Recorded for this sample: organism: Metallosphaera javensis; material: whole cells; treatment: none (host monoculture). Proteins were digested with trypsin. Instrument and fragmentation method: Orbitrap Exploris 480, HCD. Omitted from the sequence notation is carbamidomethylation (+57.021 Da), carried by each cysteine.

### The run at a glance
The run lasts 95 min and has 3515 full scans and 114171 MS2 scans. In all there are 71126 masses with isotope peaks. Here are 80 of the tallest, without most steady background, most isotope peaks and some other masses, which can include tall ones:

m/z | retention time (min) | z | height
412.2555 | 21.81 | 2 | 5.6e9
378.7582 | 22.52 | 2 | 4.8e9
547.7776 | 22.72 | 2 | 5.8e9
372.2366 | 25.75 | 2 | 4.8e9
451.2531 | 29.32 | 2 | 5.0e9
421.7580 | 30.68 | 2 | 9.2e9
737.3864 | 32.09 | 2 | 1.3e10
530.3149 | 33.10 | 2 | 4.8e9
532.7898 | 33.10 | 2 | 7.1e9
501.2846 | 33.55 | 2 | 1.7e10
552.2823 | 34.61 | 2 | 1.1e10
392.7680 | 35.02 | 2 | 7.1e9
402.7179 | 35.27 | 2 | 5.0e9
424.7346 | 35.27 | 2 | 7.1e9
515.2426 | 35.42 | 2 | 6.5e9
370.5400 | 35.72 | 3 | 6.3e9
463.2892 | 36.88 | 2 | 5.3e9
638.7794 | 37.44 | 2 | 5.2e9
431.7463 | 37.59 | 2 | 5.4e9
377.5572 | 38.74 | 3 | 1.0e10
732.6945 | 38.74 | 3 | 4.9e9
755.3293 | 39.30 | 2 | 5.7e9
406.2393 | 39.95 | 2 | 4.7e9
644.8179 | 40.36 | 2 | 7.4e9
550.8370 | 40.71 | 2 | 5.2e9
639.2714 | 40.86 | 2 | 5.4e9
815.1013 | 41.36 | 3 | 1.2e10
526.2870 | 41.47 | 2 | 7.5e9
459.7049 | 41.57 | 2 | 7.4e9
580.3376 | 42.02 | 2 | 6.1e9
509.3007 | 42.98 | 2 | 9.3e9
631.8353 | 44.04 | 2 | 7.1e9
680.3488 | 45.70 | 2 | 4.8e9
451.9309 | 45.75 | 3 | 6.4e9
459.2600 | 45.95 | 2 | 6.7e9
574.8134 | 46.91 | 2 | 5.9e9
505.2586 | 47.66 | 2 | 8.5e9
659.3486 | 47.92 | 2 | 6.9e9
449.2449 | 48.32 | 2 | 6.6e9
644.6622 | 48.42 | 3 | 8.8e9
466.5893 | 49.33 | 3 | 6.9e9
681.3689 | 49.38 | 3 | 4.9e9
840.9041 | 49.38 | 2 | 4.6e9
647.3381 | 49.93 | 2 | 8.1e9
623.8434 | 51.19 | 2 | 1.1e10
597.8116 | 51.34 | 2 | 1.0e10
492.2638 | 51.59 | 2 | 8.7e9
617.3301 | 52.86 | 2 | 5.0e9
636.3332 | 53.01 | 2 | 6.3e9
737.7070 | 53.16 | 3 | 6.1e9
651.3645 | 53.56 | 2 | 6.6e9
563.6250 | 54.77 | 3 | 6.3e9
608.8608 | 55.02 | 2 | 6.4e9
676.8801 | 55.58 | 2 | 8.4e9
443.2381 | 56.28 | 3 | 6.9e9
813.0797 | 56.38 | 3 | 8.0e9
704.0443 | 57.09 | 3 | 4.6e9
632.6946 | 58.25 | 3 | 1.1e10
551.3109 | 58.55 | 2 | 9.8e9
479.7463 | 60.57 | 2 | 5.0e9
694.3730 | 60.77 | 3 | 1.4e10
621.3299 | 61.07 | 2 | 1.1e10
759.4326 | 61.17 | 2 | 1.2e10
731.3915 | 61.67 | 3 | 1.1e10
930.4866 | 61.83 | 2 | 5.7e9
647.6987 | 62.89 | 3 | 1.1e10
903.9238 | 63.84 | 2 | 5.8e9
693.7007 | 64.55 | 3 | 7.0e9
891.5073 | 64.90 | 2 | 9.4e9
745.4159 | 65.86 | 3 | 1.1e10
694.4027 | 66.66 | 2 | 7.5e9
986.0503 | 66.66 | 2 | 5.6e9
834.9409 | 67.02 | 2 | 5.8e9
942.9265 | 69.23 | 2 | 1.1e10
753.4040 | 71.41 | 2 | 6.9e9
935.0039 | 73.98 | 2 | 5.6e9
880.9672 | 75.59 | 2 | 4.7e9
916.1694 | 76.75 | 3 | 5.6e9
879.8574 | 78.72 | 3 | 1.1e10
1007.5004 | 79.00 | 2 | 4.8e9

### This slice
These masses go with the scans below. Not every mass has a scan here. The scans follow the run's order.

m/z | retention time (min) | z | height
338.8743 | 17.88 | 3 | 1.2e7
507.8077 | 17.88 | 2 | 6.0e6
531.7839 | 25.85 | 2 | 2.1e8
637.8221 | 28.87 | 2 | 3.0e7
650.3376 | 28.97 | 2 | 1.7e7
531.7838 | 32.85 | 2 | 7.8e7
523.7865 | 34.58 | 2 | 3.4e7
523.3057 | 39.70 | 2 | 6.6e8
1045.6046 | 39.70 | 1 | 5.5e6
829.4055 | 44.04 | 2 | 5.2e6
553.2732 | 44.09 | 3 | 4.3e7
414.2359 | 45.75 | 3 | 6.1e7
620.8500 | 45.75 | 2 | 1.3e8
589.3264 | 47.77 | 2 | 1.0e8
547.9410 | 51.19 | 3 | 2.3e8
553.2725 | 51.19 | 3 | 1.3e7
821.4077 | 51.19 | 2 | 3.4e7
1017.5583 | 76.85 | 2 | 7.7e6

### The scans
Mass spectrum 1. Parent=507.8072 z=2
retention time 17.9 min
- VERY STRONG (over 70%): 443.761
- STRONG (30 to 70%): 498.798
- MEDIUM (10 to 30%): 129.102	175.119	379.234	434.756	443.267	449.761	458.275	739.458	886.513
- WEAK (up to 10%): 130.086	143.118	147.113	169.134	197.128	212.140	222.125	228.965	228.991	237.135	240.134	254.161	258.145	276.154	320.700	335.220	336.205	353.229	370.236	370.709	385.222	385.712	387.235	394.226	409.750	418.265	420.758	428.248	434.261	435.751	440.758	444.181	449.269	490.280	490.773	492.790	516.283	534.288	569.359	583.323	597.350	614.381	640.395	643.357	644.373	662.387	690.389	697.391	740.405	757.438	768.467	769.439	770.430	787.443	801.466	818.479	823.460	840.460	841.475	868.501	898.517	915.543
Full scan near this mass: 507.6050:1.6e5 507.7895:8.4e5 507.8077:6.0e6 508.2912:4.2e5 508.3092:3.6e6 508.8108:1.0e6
Shortlist: {"VPRPFK(me)EK": "fairly confident"}
Annotation:
147.113 y1
276.154 y2
418.265 y3
662.387 y5
818.479 y6
409.750 y6^2
915.543 y7
458.275 y7^2
197.128 b2
353.229 b3
597.350 b5
739.458 b6
370.236 b6^2
868.501 b7
434.756 b7^2
129.102 y1-H2O
130.086 y1-NH3
258.145 y2-H2O
644.373 y5-H2O
801.466 y6-NH3
898.517 y7-NH3
449.269 y7-H2O^2
449.761 y7-NH3^2
335.220 b3-H2O
336.205 b3-NH3
169.134 a2
569.359 a5
498.798 parent-H2O^2
516.283 int PFK(me)E
640.395 int PRPFK(me)
769.439 int PRPFK(me)E

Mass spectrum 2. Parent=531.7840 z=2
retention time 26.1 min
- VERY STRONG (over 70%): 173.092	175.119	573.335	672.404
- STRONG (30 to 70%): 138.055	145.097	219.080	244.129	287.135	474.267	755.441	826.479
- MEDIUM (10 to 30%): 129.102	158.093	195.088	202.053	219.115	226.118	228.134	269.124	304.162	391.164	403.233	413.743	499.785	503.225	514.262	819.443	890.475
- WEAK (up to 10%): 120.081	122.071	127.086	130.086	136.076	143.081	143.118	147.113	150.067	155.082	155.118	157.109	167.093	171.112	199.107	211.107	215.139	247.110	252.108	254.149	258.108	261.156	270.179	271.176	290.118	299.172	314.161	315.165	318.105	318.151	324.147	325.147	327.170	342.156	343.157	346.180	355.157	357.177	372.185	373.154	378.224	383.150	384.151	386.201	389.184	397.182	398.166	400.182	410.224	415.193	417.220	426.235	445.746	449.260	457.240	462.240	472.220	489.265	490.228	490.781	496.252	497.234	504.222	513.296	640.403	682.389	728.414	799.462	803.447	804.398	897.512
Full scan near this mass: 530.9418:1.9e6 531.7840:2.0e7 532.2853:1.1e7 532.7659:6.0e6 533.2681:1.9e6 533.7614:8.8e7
Shortlist: {"TAAM(ox)VVAVER": "confident"}
Annotation:
175.119 y1
304.162 y2
403.233 y3
474.267 y4
573.335 y5
672.404 y6
819.443 y7
410.224 y7^2
890.475 y8
445.746 y8^2
173.092 b2
244.129 b3
391.164 b4
490.228 b5
157.109 y1-H2O
158.093 y1-NH3
287.135 y2-NH3
386.201 y3-NH3
457.240 y4-NH3
755.441 y7-CH4SO
378.224 y7-CH4SO^2
826.479 y8-CH4SO
413.743 y8-CH4SO^2
897.512 y9-CH4SO
155.082 b2-H2O
226.118 b3-H2O
373.154 b4-H2O
426.235 b5-CH4SO
472.220 b5-H2O
145.097 a2
462.240 a5
499.785 parent-CH4SO^2
143.081 int AA
143.118 int VA-CO
171.112 int VA
219.080 int AM(ox)
219.115 int M(ox)V-CO
247.110 int M(ox)V
270.179 int VVA
290.118 int AAM(ox)
318.151 int AM(ox)V
346.180 int M(ox)VV
389.184 int AAM(ox)V
417.220 int AM(ox)VV

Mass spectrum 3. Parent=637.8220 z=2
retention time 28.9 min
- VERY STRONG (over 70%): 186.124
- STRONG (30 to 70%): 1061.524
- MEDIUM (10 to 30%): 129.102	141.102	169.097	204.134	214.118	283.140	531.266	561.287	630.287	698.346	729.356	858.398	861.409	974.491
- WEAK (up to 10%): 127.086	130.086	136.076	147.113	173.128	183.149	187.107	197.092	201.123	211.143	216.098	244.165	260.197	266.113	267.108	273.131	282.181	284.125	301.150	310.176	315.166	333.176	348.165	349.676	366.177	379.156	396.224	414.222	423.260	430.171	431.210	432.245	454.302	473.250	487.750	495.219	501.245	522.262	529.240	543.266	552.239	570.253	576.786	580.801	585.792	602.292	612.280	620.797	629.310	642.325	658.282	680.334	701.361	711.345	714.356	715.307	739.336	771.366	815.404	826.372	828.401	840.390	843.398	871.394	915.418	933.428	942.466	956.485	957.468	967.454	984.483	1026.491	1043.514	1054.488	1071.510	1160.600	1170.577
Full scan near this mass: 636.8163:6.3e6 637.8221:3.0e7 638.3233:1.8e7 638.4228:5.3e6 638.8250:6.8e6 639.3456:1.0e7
Shortlist: {"NVSLYHEVEGK": "confident"}
Annotation:
147.113 y1
204.134 y2
333.176 y3
432.245 y4
561.287 y5
698.346 y6
349.676 y6^2
861.409 y7
431.210 y7^2
974.491 y8
487.750 y8^2
1061.524 y9
531.266 y9^2
1160.600 y10
580.801 y10^2
214.118 b2
301.150 b3
714.356 b6
843.398 b7
942.466 b8
1071.510 b9
129.102 y1-H2O
130.086 y1-NH3
187.107 y2-NH3
315.166 y3-H2O
680.334 y6-H2O
956.485 y8-H2O
957.468 y8-NH3
1043.514 y9-H2O
522.262 y9-H2O^2
197.092 b2-NH3
283.140 b3-H2O
284.125 b3-NH3
396.224 b4-H2O
826.372 b7-NH3
1054.488 b9-NH3
186.124 a2
815.404 a7
629.310 parent-NH3^2
173.128 int SL-CO
201.123 int SL
267.108 int HE
348.165 int HEV-H2O
366.177 int HEV
430.171 int YHE
495.219 int HEVE
501.245 int SLYH
529.240 int YHEV
136.076 Imm-Y

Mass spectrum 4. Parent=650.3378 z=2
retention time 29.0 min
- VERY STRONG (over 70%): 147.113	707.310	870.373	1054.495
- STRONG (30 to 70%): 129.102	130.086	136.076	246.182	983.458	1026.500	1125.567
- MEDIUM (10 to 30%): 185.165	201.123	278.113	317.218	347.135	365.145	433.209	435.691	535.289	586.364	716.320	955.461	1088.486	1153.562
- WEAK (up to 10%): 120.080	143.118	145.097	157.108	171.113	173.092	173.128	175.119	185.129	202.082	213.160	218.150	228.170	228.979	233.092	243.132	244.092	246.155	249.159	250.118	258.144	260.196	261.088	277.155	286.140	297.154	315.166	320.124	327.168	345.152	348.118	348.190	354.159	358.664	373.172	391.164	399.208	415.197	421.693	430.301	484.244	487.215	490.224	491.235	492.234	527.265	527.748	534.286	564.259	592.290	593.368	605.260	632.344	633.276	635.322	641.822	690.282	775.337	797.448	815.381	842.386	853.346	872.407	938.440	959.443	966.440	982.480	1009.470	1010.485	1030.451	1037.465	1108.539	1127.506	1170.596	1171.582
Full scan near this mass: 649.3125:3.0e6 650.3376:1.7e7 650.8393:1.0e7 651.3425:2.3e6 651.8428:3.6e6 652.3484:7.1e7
Shortlist: {"RGYNTDYLAVK": "confident"}
Annotation:
147.113 y1
246.182 y2
317.218 y3
430.301 y4
593.368 y5
491.235 b4
707.310 b6
354.159 b6^2
870.373 b7
435.691 b7^2
983.458 b8
492.234 b8^2
1054.495 b9
527.748 b9^2
1153.562 b10
129.102 y1-H2O
130.086 y1-NH3
228.170 y2-H2O
1125.567 y10-H2O
690.282 b6-NH3
345.152 b6-H2O^2
853.346 b7-NH3
966.440 b8-NH3
1037.465 b9-NH3
955.461 a8
1026.500 a9
641.822 parent-NH3^2
143.118 int AV-CO
171.113 int AV
185.129 int LA
249.159 int YL-CO
250.118 int YN-CO
277.155 int YL
278.113 int YN
348.190 int YLA
136.076 Imm-Y

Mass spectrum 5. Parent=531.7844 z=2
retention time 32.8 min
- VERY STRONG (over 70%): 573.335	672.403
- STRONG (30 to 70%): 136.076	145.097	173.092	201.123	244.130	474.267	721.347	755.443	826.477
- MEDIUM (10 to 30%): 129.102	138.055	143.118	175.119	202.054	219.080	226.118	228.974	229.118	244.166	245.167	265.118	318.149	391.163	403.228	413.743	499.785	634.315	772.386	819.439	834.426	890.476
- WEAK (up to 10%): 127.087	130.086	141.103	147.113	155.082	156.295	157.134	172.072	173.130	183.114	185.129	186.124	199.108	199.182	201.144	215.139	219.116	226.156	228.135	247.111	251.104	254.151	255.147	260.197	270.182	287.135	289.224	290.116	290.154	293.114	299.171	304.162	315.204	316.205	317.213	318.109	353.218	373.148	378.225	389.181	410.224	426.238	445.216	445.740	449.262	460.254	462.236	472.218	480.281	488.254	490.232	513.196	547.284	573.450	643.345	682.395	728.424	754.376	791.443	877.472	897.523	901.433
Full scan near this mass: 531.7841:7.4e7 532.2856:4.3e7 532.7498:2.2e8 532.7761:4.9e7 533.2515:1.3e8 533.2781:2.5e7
Same precursor as scan 2, but 7 min later. Shared peaks include that scan's y3, y4, y5, y6, y7, y7^2, y8 and y8^2.
Shortlist: {"TAAM(ox)VVAVER": "confident"}
Annotation:
175.119 y1
304.162 y2
403.228 y3
474.267 y4
573.335 y5
672.403 y6
819.439 y7
410.224 y7^2
890.476 y8
445.740 y8^2
173.092 b2
244.130 b3
391.163 b4
490.232 b5
287.135 y2-NH3
755.443 y7-CH4SO
378.225 y7-CH4SO^2
826.477 y8-CH4SO
413.743 y8-CH4SO^2
155.082 b2-H2O
226.118 b3-H2O
472.218 b5-H2O
145.097 a2
462.236 a5
499.785 parent-CH4SO^2
201.123 int VE-CO
219.080 int AM(ox)
219.116 int M(ox)V-CO
229.118 int VE
247.111 int M(ox)V
270.182 int VVA
290.116 int AAM(ox)
318.149 int AM(ox)V
Probable co-eluting peptide: YEEYYGIK [z=2] - y1 147.113, y2 260.197, b2 293.114, y4 480.281, y5 643.345, y6 772.386, y7 901.433

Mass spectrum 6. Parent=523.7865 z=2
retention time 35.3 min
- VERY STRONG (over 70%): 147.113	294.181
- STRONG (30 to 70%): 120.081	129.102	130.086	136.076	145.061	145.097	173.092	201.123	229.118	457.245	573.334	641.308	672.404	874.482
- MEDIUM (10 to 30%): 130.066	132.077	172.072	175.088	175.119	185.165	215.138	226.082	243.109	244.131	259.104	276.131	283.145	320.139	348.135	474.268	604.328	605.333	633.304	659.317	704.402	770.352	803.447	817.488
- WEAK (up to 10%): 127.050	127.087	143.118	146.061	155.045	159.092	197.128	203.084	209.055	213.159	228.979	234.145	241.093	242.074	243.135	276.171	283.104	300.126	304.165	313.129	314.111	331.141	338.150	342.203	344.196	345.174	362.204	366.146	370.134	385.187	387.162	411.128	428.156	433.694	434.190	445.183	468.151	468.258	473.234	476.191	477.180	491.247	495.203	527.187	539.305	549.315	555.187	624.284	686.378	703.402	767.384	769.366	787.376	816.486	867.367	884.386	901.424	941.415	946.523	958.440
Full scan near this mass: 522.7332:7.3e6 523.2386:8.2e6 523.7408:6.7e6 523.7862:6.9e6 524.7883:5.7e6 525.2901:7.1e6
Compared with scan 2, this peptide measures about 15.99 Da lighter. Shared peaks include that scan's b2, b3, y1, y2, y4, y5 and y6. Shifted by that mass: that scan's y7 to 803.447, y8 to 874.482.
Shortlist: {"TAAMVVAVER": "confident"}
Annotation:
175.119 y1
304.165 y2
474.268 y4
573.334 y5
672.404 y6
803.447 y7
874.482 y8
173.092 b2
244.131 b3
457.245 y4-NH3
145.097 a2
Probable co-eluting peptide: VELVLEQSK [z=2] - y1 147.113, b2 229.118, y2 234.145, b3 342.203, y3 362.204, y4 491.247, y5 604.328, y6 703.402, y7 816.486

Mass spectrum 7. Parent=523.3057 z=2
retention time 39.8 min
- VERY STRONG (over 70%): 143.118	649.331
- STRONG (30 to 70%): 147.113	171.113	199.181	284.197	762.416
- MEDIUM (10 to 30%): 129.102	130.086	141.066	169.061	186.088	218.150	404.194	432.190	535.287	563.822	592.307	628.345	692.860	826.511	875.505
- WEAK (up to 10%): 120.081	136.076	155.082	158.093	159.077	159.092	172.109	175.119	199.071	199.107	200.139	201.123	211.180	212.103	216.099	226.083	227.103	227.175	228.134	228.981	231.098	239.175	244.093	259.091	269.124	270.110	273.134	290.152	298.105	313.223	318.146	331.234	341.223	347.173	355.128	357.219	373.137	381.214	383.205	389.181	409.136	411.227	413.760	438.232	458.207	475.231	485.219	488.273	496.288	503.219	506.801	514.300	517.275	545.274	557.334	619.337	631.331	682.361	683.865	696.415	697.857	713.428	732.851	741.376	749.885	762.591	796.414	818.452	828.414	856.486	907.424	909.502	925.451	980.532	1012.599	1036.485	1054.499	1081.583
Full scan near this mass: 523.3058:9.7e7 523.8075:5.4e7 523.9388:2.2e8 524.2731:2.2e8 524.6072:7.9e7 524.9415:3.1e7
Shortlist: {"GILLGGPGYAK": "confident"}
Annotation:
147.113 y1
218.150 y2
381.214 y3
438.232 y4
535.287 y5
592.307 y6
649.331 y7
762.416 y8
875.505 y9
171.113 b2
284.197 b3
129.102 y1-H2O
130.086 y1-NH3
200.139 y2-H2O
201.123 y2-NH3
143.118 a2
514.300 parent-H2O^2
155.082 int GP
199.181 int IL-CO
212.103 int GGP
227.175 int IL
228.134 int LGG
269.124 int GGPG
318.146 int PGY
389.181 int PGYA
136.076 Imm-Y

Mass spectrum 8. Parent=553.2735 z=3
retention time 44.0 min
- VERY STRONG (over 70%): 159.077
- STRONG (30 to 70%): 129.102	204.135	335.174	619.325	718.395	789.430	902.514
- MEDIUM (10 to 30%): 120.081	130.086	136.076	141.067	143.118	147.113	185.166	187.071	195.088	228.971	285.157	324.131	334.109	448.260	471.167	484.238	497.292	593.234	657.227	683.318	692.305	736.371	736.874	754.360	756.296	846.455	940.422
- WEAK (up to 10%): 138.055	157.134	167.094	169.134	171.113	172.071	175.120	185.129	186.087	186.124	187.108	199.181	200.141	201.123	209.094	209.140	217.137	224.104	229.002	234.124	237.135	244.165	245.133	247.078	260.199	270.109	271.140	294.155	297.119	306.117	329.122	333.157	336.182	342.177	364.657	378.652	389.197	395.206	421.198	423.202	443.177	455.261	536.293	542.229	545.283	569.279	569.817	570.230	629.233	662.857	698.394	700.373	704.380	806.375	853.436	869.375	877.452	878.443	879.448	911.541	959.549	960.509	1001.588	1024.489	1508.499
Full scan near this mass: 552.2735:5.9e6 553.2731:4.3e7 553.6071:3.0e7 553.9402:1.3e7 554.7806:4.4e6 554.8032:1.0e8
Shortlist: {"DAM(ox)EGHVIAVGNLMGK": "confident"}
Annotation:
147.113 y1
204.135 y2
335.174 y3
448.260 y4
619.325 y6
718.395 y7
789.430 y8
902.514 y9
1001.588 y10
569.817 y11^2
662.857 y13^2
736.371 y14^2
187.071 b2
334.109 b3
657.227 b6
329.122 b6^2
756.296 b7
378.652 b7^2
869.375 b8
940.422 b9
129.102 y1-H2O
130.086 y1-NH3
186.124 y2-H2O
187.108 y2-NH3
545.283 y5-NH3
704.380 y14-CH4SO^2
270.109 b3-CH4SO
593.234 b6-CH4SO
692.305 b7-CH4SO
159.077 a2
306.117 a3
629.233 a6
143.118 int AV-CO
157.134 int IA-CO
167.094 int GH-CO
171.113 int AV
172.071 int GN
185.129 int IA
195.088 int GH
209.140 int HV-CO
217.137 int LM-CO
237.135 int HV
245.133 int LM
271.140 int VGN
285.157 int GNL
294.155 int GHV
324.131 int EGH
342.177 int AVGN
423.202 int EGHV
471.167 int M(ox)EGH
736.874 y14^2 iso1

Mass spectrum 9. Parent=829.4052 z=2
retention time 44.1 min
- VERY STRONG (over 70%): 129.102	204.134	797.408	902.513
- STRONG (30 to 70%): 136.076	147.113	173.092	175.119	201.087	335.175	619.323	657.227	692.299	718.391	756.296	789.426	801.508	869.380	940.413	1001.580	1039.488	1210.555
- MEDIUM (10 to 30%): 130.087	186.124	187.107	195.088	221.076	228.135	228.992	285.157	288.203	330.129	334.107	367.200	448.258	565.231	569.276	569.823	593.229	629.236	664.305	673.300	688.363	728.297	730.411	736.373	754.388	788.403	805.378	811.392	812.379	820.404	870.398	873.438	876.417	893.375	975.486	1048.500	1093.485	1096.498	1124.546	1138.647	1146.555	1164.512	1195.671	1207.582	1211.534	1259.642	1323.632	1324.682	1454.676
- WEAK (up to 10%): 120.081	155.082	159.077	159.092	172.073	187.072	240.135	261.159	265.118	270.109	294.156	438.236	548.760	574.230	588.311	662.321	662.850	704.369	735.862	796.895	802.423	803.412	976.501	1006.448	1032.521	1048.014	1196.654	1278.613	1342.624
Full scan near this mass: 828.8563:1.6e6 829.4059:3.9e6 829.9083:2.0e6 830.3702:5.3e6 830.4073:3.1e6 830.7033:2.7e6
The same neutral mass as scan 8, in a different charge state and at about the same time. Shared peaks include scan 8's y6, y7, y8, y9, y10, y11^2, y13^2 and y14^2.
Shortlist: {"DAM(ox)EGHVIAVGNLMGK": "confident"}
Annotation:
147.113 y1
204.134 y2
335.175 y3
448.258 y4
619.323 y6
718.391 y7
789.426 y8
902.513 y9
1001.580 y10
1138.647 y11
569.823 y11^2
1195.671 y12
662.850 y13^2
736.373 y14^2
187.072 b2
334.107 b3
657.227 b6
756.296 b7
869.380 b8
940.413 b9
1039.488 b10
1096.498 b11
548.760 b11^2
1210.555 b12
1323.632 b13
662.321 b13^2
1454.676 b14
129.102 y1-H2O
130.087 y1-NH3
186.124 y2-H2O
187.107 y2-NH3
704.369 y14-CH4SO^2
270.109 b3-CH4SO
593.229 b6-CH4SO
692.299 b7-CH4SO
805.378 b8-CH4SO
876.417 b9-CH4SO
975.486 b10-CH4SO
1146.555 b12-CH4SO
1259.642 b13-CH4SO
159.077 a2
629.236 a6
797.408 parent-CH4SO^2
820.404 parent-H2O^2
172.073 int GN
195.088 int GH
228.135 int NL
285.157 int GNL
294.156 int GHV

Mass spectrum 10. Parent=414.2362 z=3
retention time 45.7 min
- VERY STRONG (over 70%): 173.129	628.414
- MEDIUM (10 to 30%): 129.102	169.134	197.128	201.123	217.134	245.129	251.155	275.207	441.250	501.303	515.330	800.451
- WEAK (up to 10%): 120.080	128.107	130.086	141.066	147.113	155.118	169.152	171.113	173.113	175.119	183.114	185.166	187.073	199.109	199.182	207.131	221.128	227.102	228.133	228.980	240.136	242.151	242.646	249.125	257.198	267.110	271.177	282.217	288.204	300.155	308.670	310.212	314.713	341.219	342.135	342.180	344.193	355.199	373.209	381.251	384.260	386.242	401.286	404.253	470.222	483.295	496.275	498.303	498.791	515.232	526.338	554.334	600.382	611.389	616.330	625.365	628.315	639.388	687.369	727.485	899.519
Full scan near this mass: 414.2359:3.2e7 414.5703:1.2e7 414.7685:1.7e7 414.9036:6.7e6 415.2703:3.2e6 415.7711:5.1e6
Shortlist: {"PFPVIADPEKK": "confident"}
Annotation:
147.113 y1
275.207 y2
404.253 y3
501.303 y4
251.155 y4^2
616.330 y5
308.670 y5^2
687.369 y6
344.193 y6^2
800.451 y7
899.519 y8
498.791 y9^2
245.129 b2
342.180 b3
441.250 b4
554.334 b5
625.365 b6
129.102 y1-H2O
130.086 y1-NH3
257.198 y2-H2O
386.242 y3-H2O
483.295 y4-H2O
242.151 y4-H2O^2
242.646 y4-NH3^2
300.155 y5-NH3^2
217.134 a2
526.338 a5
310.212 int PVI
355.199 int PEK
381.251 int PVIA
470.222 int DPEK
496.275 int PVIAD
120.080 Imm-F

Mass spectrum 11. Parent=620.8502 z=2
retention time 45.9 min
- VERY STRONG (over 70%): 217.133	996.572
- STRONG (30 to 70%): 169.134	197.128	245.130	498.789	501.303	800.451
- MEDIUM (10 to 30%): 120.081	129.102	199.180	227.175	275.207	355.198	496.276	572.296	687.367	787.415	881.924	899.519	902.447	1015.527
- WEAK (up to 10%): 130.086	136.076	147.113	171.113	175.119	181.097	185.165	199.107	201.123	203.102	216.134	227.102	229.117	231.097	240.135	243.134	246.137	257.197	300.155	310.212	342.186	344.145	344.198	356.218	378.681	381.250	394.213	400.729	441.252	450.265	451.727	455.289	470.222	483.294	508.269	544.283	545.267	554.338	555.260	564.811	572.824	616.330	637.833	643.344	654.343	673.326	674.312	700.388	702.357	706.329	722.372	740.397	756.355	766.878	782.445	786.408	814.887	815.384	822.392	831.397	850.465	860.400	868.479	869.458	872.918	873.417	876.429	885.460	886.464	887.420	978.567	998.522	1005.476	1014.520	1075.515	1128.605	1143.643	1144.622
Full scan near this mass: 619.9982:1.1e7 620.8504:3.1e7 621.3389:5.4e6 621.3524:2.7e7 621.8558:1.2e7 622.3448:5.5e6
Same neutral mass as scan 10, at another charge and at about the same time. The peaks in common include scan 10's y1, y2, y4, y5, y6, y7, y8 and y9^2.
Shortlist: {"PFPVIADPEKK": "confident"}
Annotation:
147.113 y1
275.207 y2
501.303 y4
616.330 y5
687.367 y6
800.451 y7
400.729 y7^2
899.519 y8
450.265 y8^2
996.572 y9
498.789 y9^2
1143.643 y10
245.130 b2
441.252 b4
554.338 b5
740.397 b7
129.102 y1-H2O
130.086 y1-NH3
257.197 y2-H2O
483.294 y4-H2O
300.155 y5-NH3^2
782.445 y7-H2O
978.567 y9-H2O
217.133 a2
169.134 int PV-CO
197.128 int PV
199.107 int PE-CO
227.102 int PE
310.212 int PVI
344.198 int FPV
355.198 int PEK
381.250 int PVIA
470.222 int DPEK
496.276 int PVIAD
120.081 Imm-F

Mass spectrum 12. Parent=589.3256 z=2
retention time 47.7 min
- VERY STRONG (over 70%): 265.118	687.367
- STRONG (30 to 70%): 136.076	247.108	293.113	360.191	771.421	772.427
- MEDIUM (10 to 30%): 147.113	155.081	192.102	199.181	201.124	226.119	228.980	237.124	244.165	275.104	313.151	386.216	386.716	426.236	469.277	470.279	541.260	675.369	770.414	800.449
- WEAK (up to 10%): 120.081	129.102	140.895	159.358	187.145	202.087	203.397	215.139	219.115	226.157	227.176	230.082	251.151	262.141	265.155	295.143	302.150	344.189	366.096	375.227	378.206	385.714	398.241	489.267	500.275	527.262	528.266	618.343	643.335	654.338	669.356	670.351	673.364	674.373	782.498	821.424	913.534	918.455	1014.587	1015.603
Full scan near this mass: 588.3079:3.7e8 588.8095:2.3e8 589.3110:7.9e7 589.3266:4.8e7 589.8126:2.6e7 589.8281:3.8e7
Shortlist: {"YTIIPTNLDK": "confident"}
Annotation:
147.113 y1
262.141 y2
375.227 y3
489.267 y4
687.367 y6
344.189 y6^2
800.449 y7
913.534 y8
1014.587 y9
265.118 b2
378.206 b3
129.102 y1-H2O
669.356 y6-H2O
670.351 y6-NH3
247.108 b2-H2O
360.191 b3-H2O
237.124 a2
187.145 int TI-CO
199.181 int II-CO
215.139 int TI
227.176 int II
313.151 int PTN
426.236 int IPTN
541.260 int PTNLD
136.076 Imm-Y

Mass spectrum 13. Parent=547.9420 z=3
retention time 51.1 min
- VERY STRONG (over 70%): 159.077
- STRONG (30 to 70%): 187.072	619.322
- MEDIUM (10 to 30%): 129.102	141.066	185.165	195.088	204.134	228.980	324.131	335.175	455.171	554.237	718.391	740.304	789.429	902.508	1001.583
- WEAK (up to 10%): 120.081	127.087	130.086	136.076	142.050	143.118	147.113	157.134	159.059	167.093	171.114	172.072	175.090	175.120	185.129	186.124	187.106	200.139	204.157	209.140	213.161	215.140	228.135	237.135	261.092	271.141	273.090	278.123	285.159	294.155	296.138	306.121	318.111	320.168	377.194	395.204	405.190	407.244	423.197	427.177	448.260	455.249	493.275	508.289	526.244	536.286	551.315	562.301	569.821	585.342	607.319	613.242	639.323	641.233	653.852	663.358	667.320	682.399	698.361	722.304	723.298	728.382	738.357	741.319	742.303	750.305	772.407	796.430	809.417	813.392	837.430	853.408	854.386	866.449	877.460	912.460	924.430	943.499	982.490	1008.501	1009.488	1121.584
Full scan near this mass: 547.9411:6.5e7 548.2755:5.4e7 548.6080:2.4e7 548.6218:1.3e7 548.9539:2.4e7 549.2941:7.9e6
Against scan 9, this peptide measures about 15.99 Da lighter. Recurring here: that scan's y3, y4, y6, y7, y8, y9, y10 and y11^2. Moved by the same mass, divided by the ion's charge: scan 9's b3 to 318.111, b6 to 641.233, b7 to 740.304, b9 to 924.430, y14^2 to 728.382.
Shortlist: {"DAMEGHVIAVGNLMGK": "confident"}
Annotation:
147.113 y1
204.134 y2
335.175 y3
448.260 y4
562.301 y5
619.322 y6
718.391 y7
789.429 y8
902.508 y9
1001.583 y10
569.821 y11^2
728.382 y14^2
187.072 b2
318.111 b3
641.233 b6
740.304 b7
924.430 b9
129.102 y1-H2O
130.086 y1-NH3
186.124 y2-H2O
187.106 y2-NH3
772.407 y8-NH3
653.852 y13-H2O^2
159.077 a2
613.242 a6
143.118 int AV-CO
157.134 int IA-CO
167.093 int GH-CO
171.114 int AV
172.072 int GN
185.129 int IA
185.165 int VI-CO
195.088 int GH
200.139 int NL-CO
209.140 int HV-CO
213.161 int VI
228.135 int NL
237.135 int HV
261.092 int ME
271.141 int VGN
294.155 int GHV
306.121 int EGH-H2O
324.131 int EGH
423.197 int EGHV
455.171 int MEGH

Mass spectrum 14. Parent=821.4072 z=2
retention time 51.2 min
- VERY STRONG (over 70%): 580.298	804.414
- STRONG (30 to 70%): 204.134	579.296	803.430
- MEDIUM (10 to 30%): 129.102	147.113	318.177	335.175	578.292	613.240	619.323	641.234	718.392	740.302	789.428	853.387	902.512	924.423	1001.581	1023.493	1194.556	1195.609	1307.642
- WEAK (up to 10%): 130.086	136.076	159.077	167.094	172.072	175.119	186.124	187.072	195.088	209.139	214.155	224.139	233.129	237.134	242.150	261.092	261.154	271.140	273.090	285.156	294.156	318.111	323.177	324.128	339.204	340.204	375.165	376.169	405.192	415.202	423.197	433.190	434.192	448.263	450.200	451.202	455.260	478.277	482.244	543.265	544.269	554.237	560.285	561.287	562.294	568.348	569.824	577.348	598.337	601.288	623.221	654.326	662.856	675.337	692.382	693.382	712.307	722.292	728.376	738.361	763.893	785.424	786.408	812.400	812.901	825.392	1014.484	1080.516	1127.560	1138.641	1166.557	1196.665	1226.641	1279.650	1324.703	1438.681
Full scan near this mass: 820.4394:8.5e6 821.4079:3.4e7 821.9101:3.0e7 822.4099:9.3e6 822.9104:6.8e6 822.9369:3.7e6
Same neutral mass as scan 13, in a different charge state and at about the same time. The peaks in common include that scan's y4, y6, y7, y8, y9, y10, y11^2 and y14^2.
Shortlist: {"DAMEGHVIAVGNLMGK": "confident"}
Annotation:
147.113 y1
204.134 y2
335.175 y3
448.263 y4
619.323 y6
718.392 y7
789.428 y8
902.512 y9
1001.581 y10
1138.641 y11
569.824 y11^2
598.337 y12^2
1324.703 y13
662.856 y13^2
728.376 y14^2
763.893 y15^2
187.072 b2
318.111 b3
641.234 b6
740.302 b7
853.387 b8
924.423 b9
1023.493 b10
1080.516 b11
1194.556 b12
1307.642 b13
654.326 b13^2
1438.681 b14
129.102 y1-H2O
130.086 y1-NH3
186.124 y2-H2O
623.221 b6-H2O
722.292 b7-H2O
159.077 a2
613.240 a6
712.307 a7
825.392 a8
1166.557 a12
1279.650 a13
812.400 parent-H2O^2
812.901 parent-NH3^2
167.094 int GH-CO
172.072 int GN
195.088 int GH
209.139 int HV-CO
237.134 int HV
261.092 int ME
271.140 int VGN
285.156 int GNL
294.156 int GHV
324.128 int EGH
423.197 int EGHV

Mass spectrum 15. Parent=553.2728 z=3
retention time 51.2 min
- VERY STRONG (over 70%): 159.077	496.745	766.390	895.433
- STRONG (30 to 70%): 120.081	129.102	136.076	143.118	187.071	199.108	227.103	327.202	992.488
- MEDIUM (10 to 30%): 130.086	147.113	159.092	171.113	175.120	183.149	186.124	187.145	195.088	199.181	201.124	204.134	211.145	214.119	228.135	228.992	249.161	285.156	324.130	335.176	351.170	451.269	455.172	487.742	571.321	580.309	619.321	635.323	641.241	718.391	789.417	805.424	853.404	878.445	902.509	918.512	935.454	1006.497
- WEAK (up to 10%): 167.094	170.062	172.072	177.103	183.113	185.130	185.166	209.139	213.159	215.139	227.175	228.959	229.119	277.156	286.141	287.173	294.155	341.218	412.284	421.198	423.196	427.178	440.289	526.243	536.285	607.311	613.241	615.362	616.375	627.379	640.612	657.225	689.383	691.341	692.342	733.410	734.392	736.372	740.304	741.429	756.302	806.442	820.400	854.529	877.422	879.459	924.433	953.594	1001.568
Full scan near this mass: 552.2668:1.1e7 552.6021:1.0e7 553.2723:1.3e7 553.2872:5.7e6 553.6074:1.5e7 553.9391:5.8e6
Same neutral mass as scan 9, in a different charge state, but 7 min later. A modification may sit on another residue here, which would move the fragments between the two sites. Recurring here: that scan's b2, y1, y2 and y14^2.
Shortlist: {"DAMEGHVIAVGNLM(ox)GK": "fairly confident", "DAM(ox)EGHVIAVGNLMGK": "doubtful"}
Annotation for the leading candidate:
147.113 y1
204.134 y2
351.170 y3
635.323 y6
734.392 y7
805.424 y8
918.512 y9
736.372 y14^2
187.071 b2
641.241 b6
740.304 b7
853.404 b8
924.433 b9
129.102 y1-H2O
130.086 y1-NH3
186.124 y2-H2O
287.173 y3-CH4SO
571.321 y6-CH4SO
741.429 y8-CH4SO
159.077 a2
613.241 a6

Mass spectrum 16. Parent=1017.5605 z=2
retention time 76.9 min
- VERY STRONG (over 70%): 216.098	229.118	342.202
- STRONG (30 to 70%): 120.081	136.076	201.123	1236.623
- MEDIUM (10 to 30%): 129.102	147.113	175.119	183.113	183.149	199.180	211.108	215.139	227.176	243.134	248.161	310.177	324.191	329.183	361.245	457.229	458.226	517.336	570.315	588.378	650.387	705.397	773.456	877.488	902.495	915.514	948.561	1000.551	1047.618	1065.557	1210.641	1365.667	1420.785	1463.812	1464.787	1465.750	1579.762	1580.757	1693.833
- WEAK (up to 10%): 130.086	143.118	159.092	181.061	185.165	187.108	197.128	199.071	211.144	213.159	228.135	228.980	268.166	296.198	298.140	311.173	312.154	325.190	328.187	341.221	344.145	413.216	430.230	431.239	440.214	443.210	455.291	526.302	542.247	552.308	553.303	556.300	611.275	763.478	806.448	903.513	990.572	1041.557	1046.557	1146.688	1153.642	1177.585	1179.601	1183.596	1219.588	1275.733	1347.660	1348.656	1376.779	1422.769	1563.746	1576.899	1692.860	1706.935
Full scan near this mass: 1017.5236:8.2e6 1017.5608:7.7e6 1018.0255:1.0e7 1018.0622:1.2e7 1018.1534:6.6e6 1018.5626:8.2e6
Shortlist: {"SQIEISTEVVNALNLIYK": "confident"}
Annotation:
147.113 y1
310.177 y2
650.387 y5
763.478 y6
948.561 y8
1047.618 y9
1146.688 y10
1275.733 y11
1376.779 y12
1463.812 y13
1576.899 y14
216.098 b2
329.183 b3
458.226 b4
129.102 y1-H2O
130.086 y1-NH3
199.071 b2-NH3
311.173 b3-H2O
312.154 b3-NH3
440.214 b4-H2O
553.303 b5-H2O
1183.596 b11-NH3
1706.935 b16-H2O
430.230 a4
328.187 int EVV
341.221 int LNL
413.216 int NALN
136.076 Imm-Y

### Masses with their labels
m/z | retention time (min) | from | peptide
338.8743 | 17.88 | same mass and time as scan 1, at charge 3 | VPRPFK(me)EK
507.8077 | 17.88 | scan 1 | VPRPFK(me)EK
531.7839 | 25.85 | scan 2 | TAAM(ox)VVAVER
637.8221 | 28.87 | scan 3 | NVSLYHEVEGK
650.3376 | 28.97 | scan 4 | RGYNTDYLAVK
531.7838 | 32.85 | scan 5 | TAAM(ox)VVAVER
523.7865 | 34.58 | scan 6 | TAAMVVAVER
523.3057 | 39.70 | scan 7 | GILLGGPGYAK
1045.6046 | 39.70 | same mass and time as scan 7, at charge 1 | GILLGGPGYAK
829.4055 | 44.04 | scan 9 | DAM(ox)EGHVIAVGNLMGK
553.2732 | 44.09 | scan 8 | DAM(ox)EGHVIAVGNLMGK
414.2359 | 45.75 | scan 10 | PFPVIADPEKK
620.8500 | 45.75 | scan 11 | PFPVIADPEKK
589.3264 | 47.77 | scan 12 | YTIIPTNLDK
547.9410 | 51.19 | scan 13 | DAMEGHVIAVGNLMGK
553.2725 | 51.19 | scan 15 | DAMEGHVIAVGNLM(ox)GK (site uncertain)
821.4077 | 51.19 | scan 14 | DAMEGHVIAVGNLMGK
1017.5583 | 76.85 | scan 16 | SQIEISTEVVNALNLIYK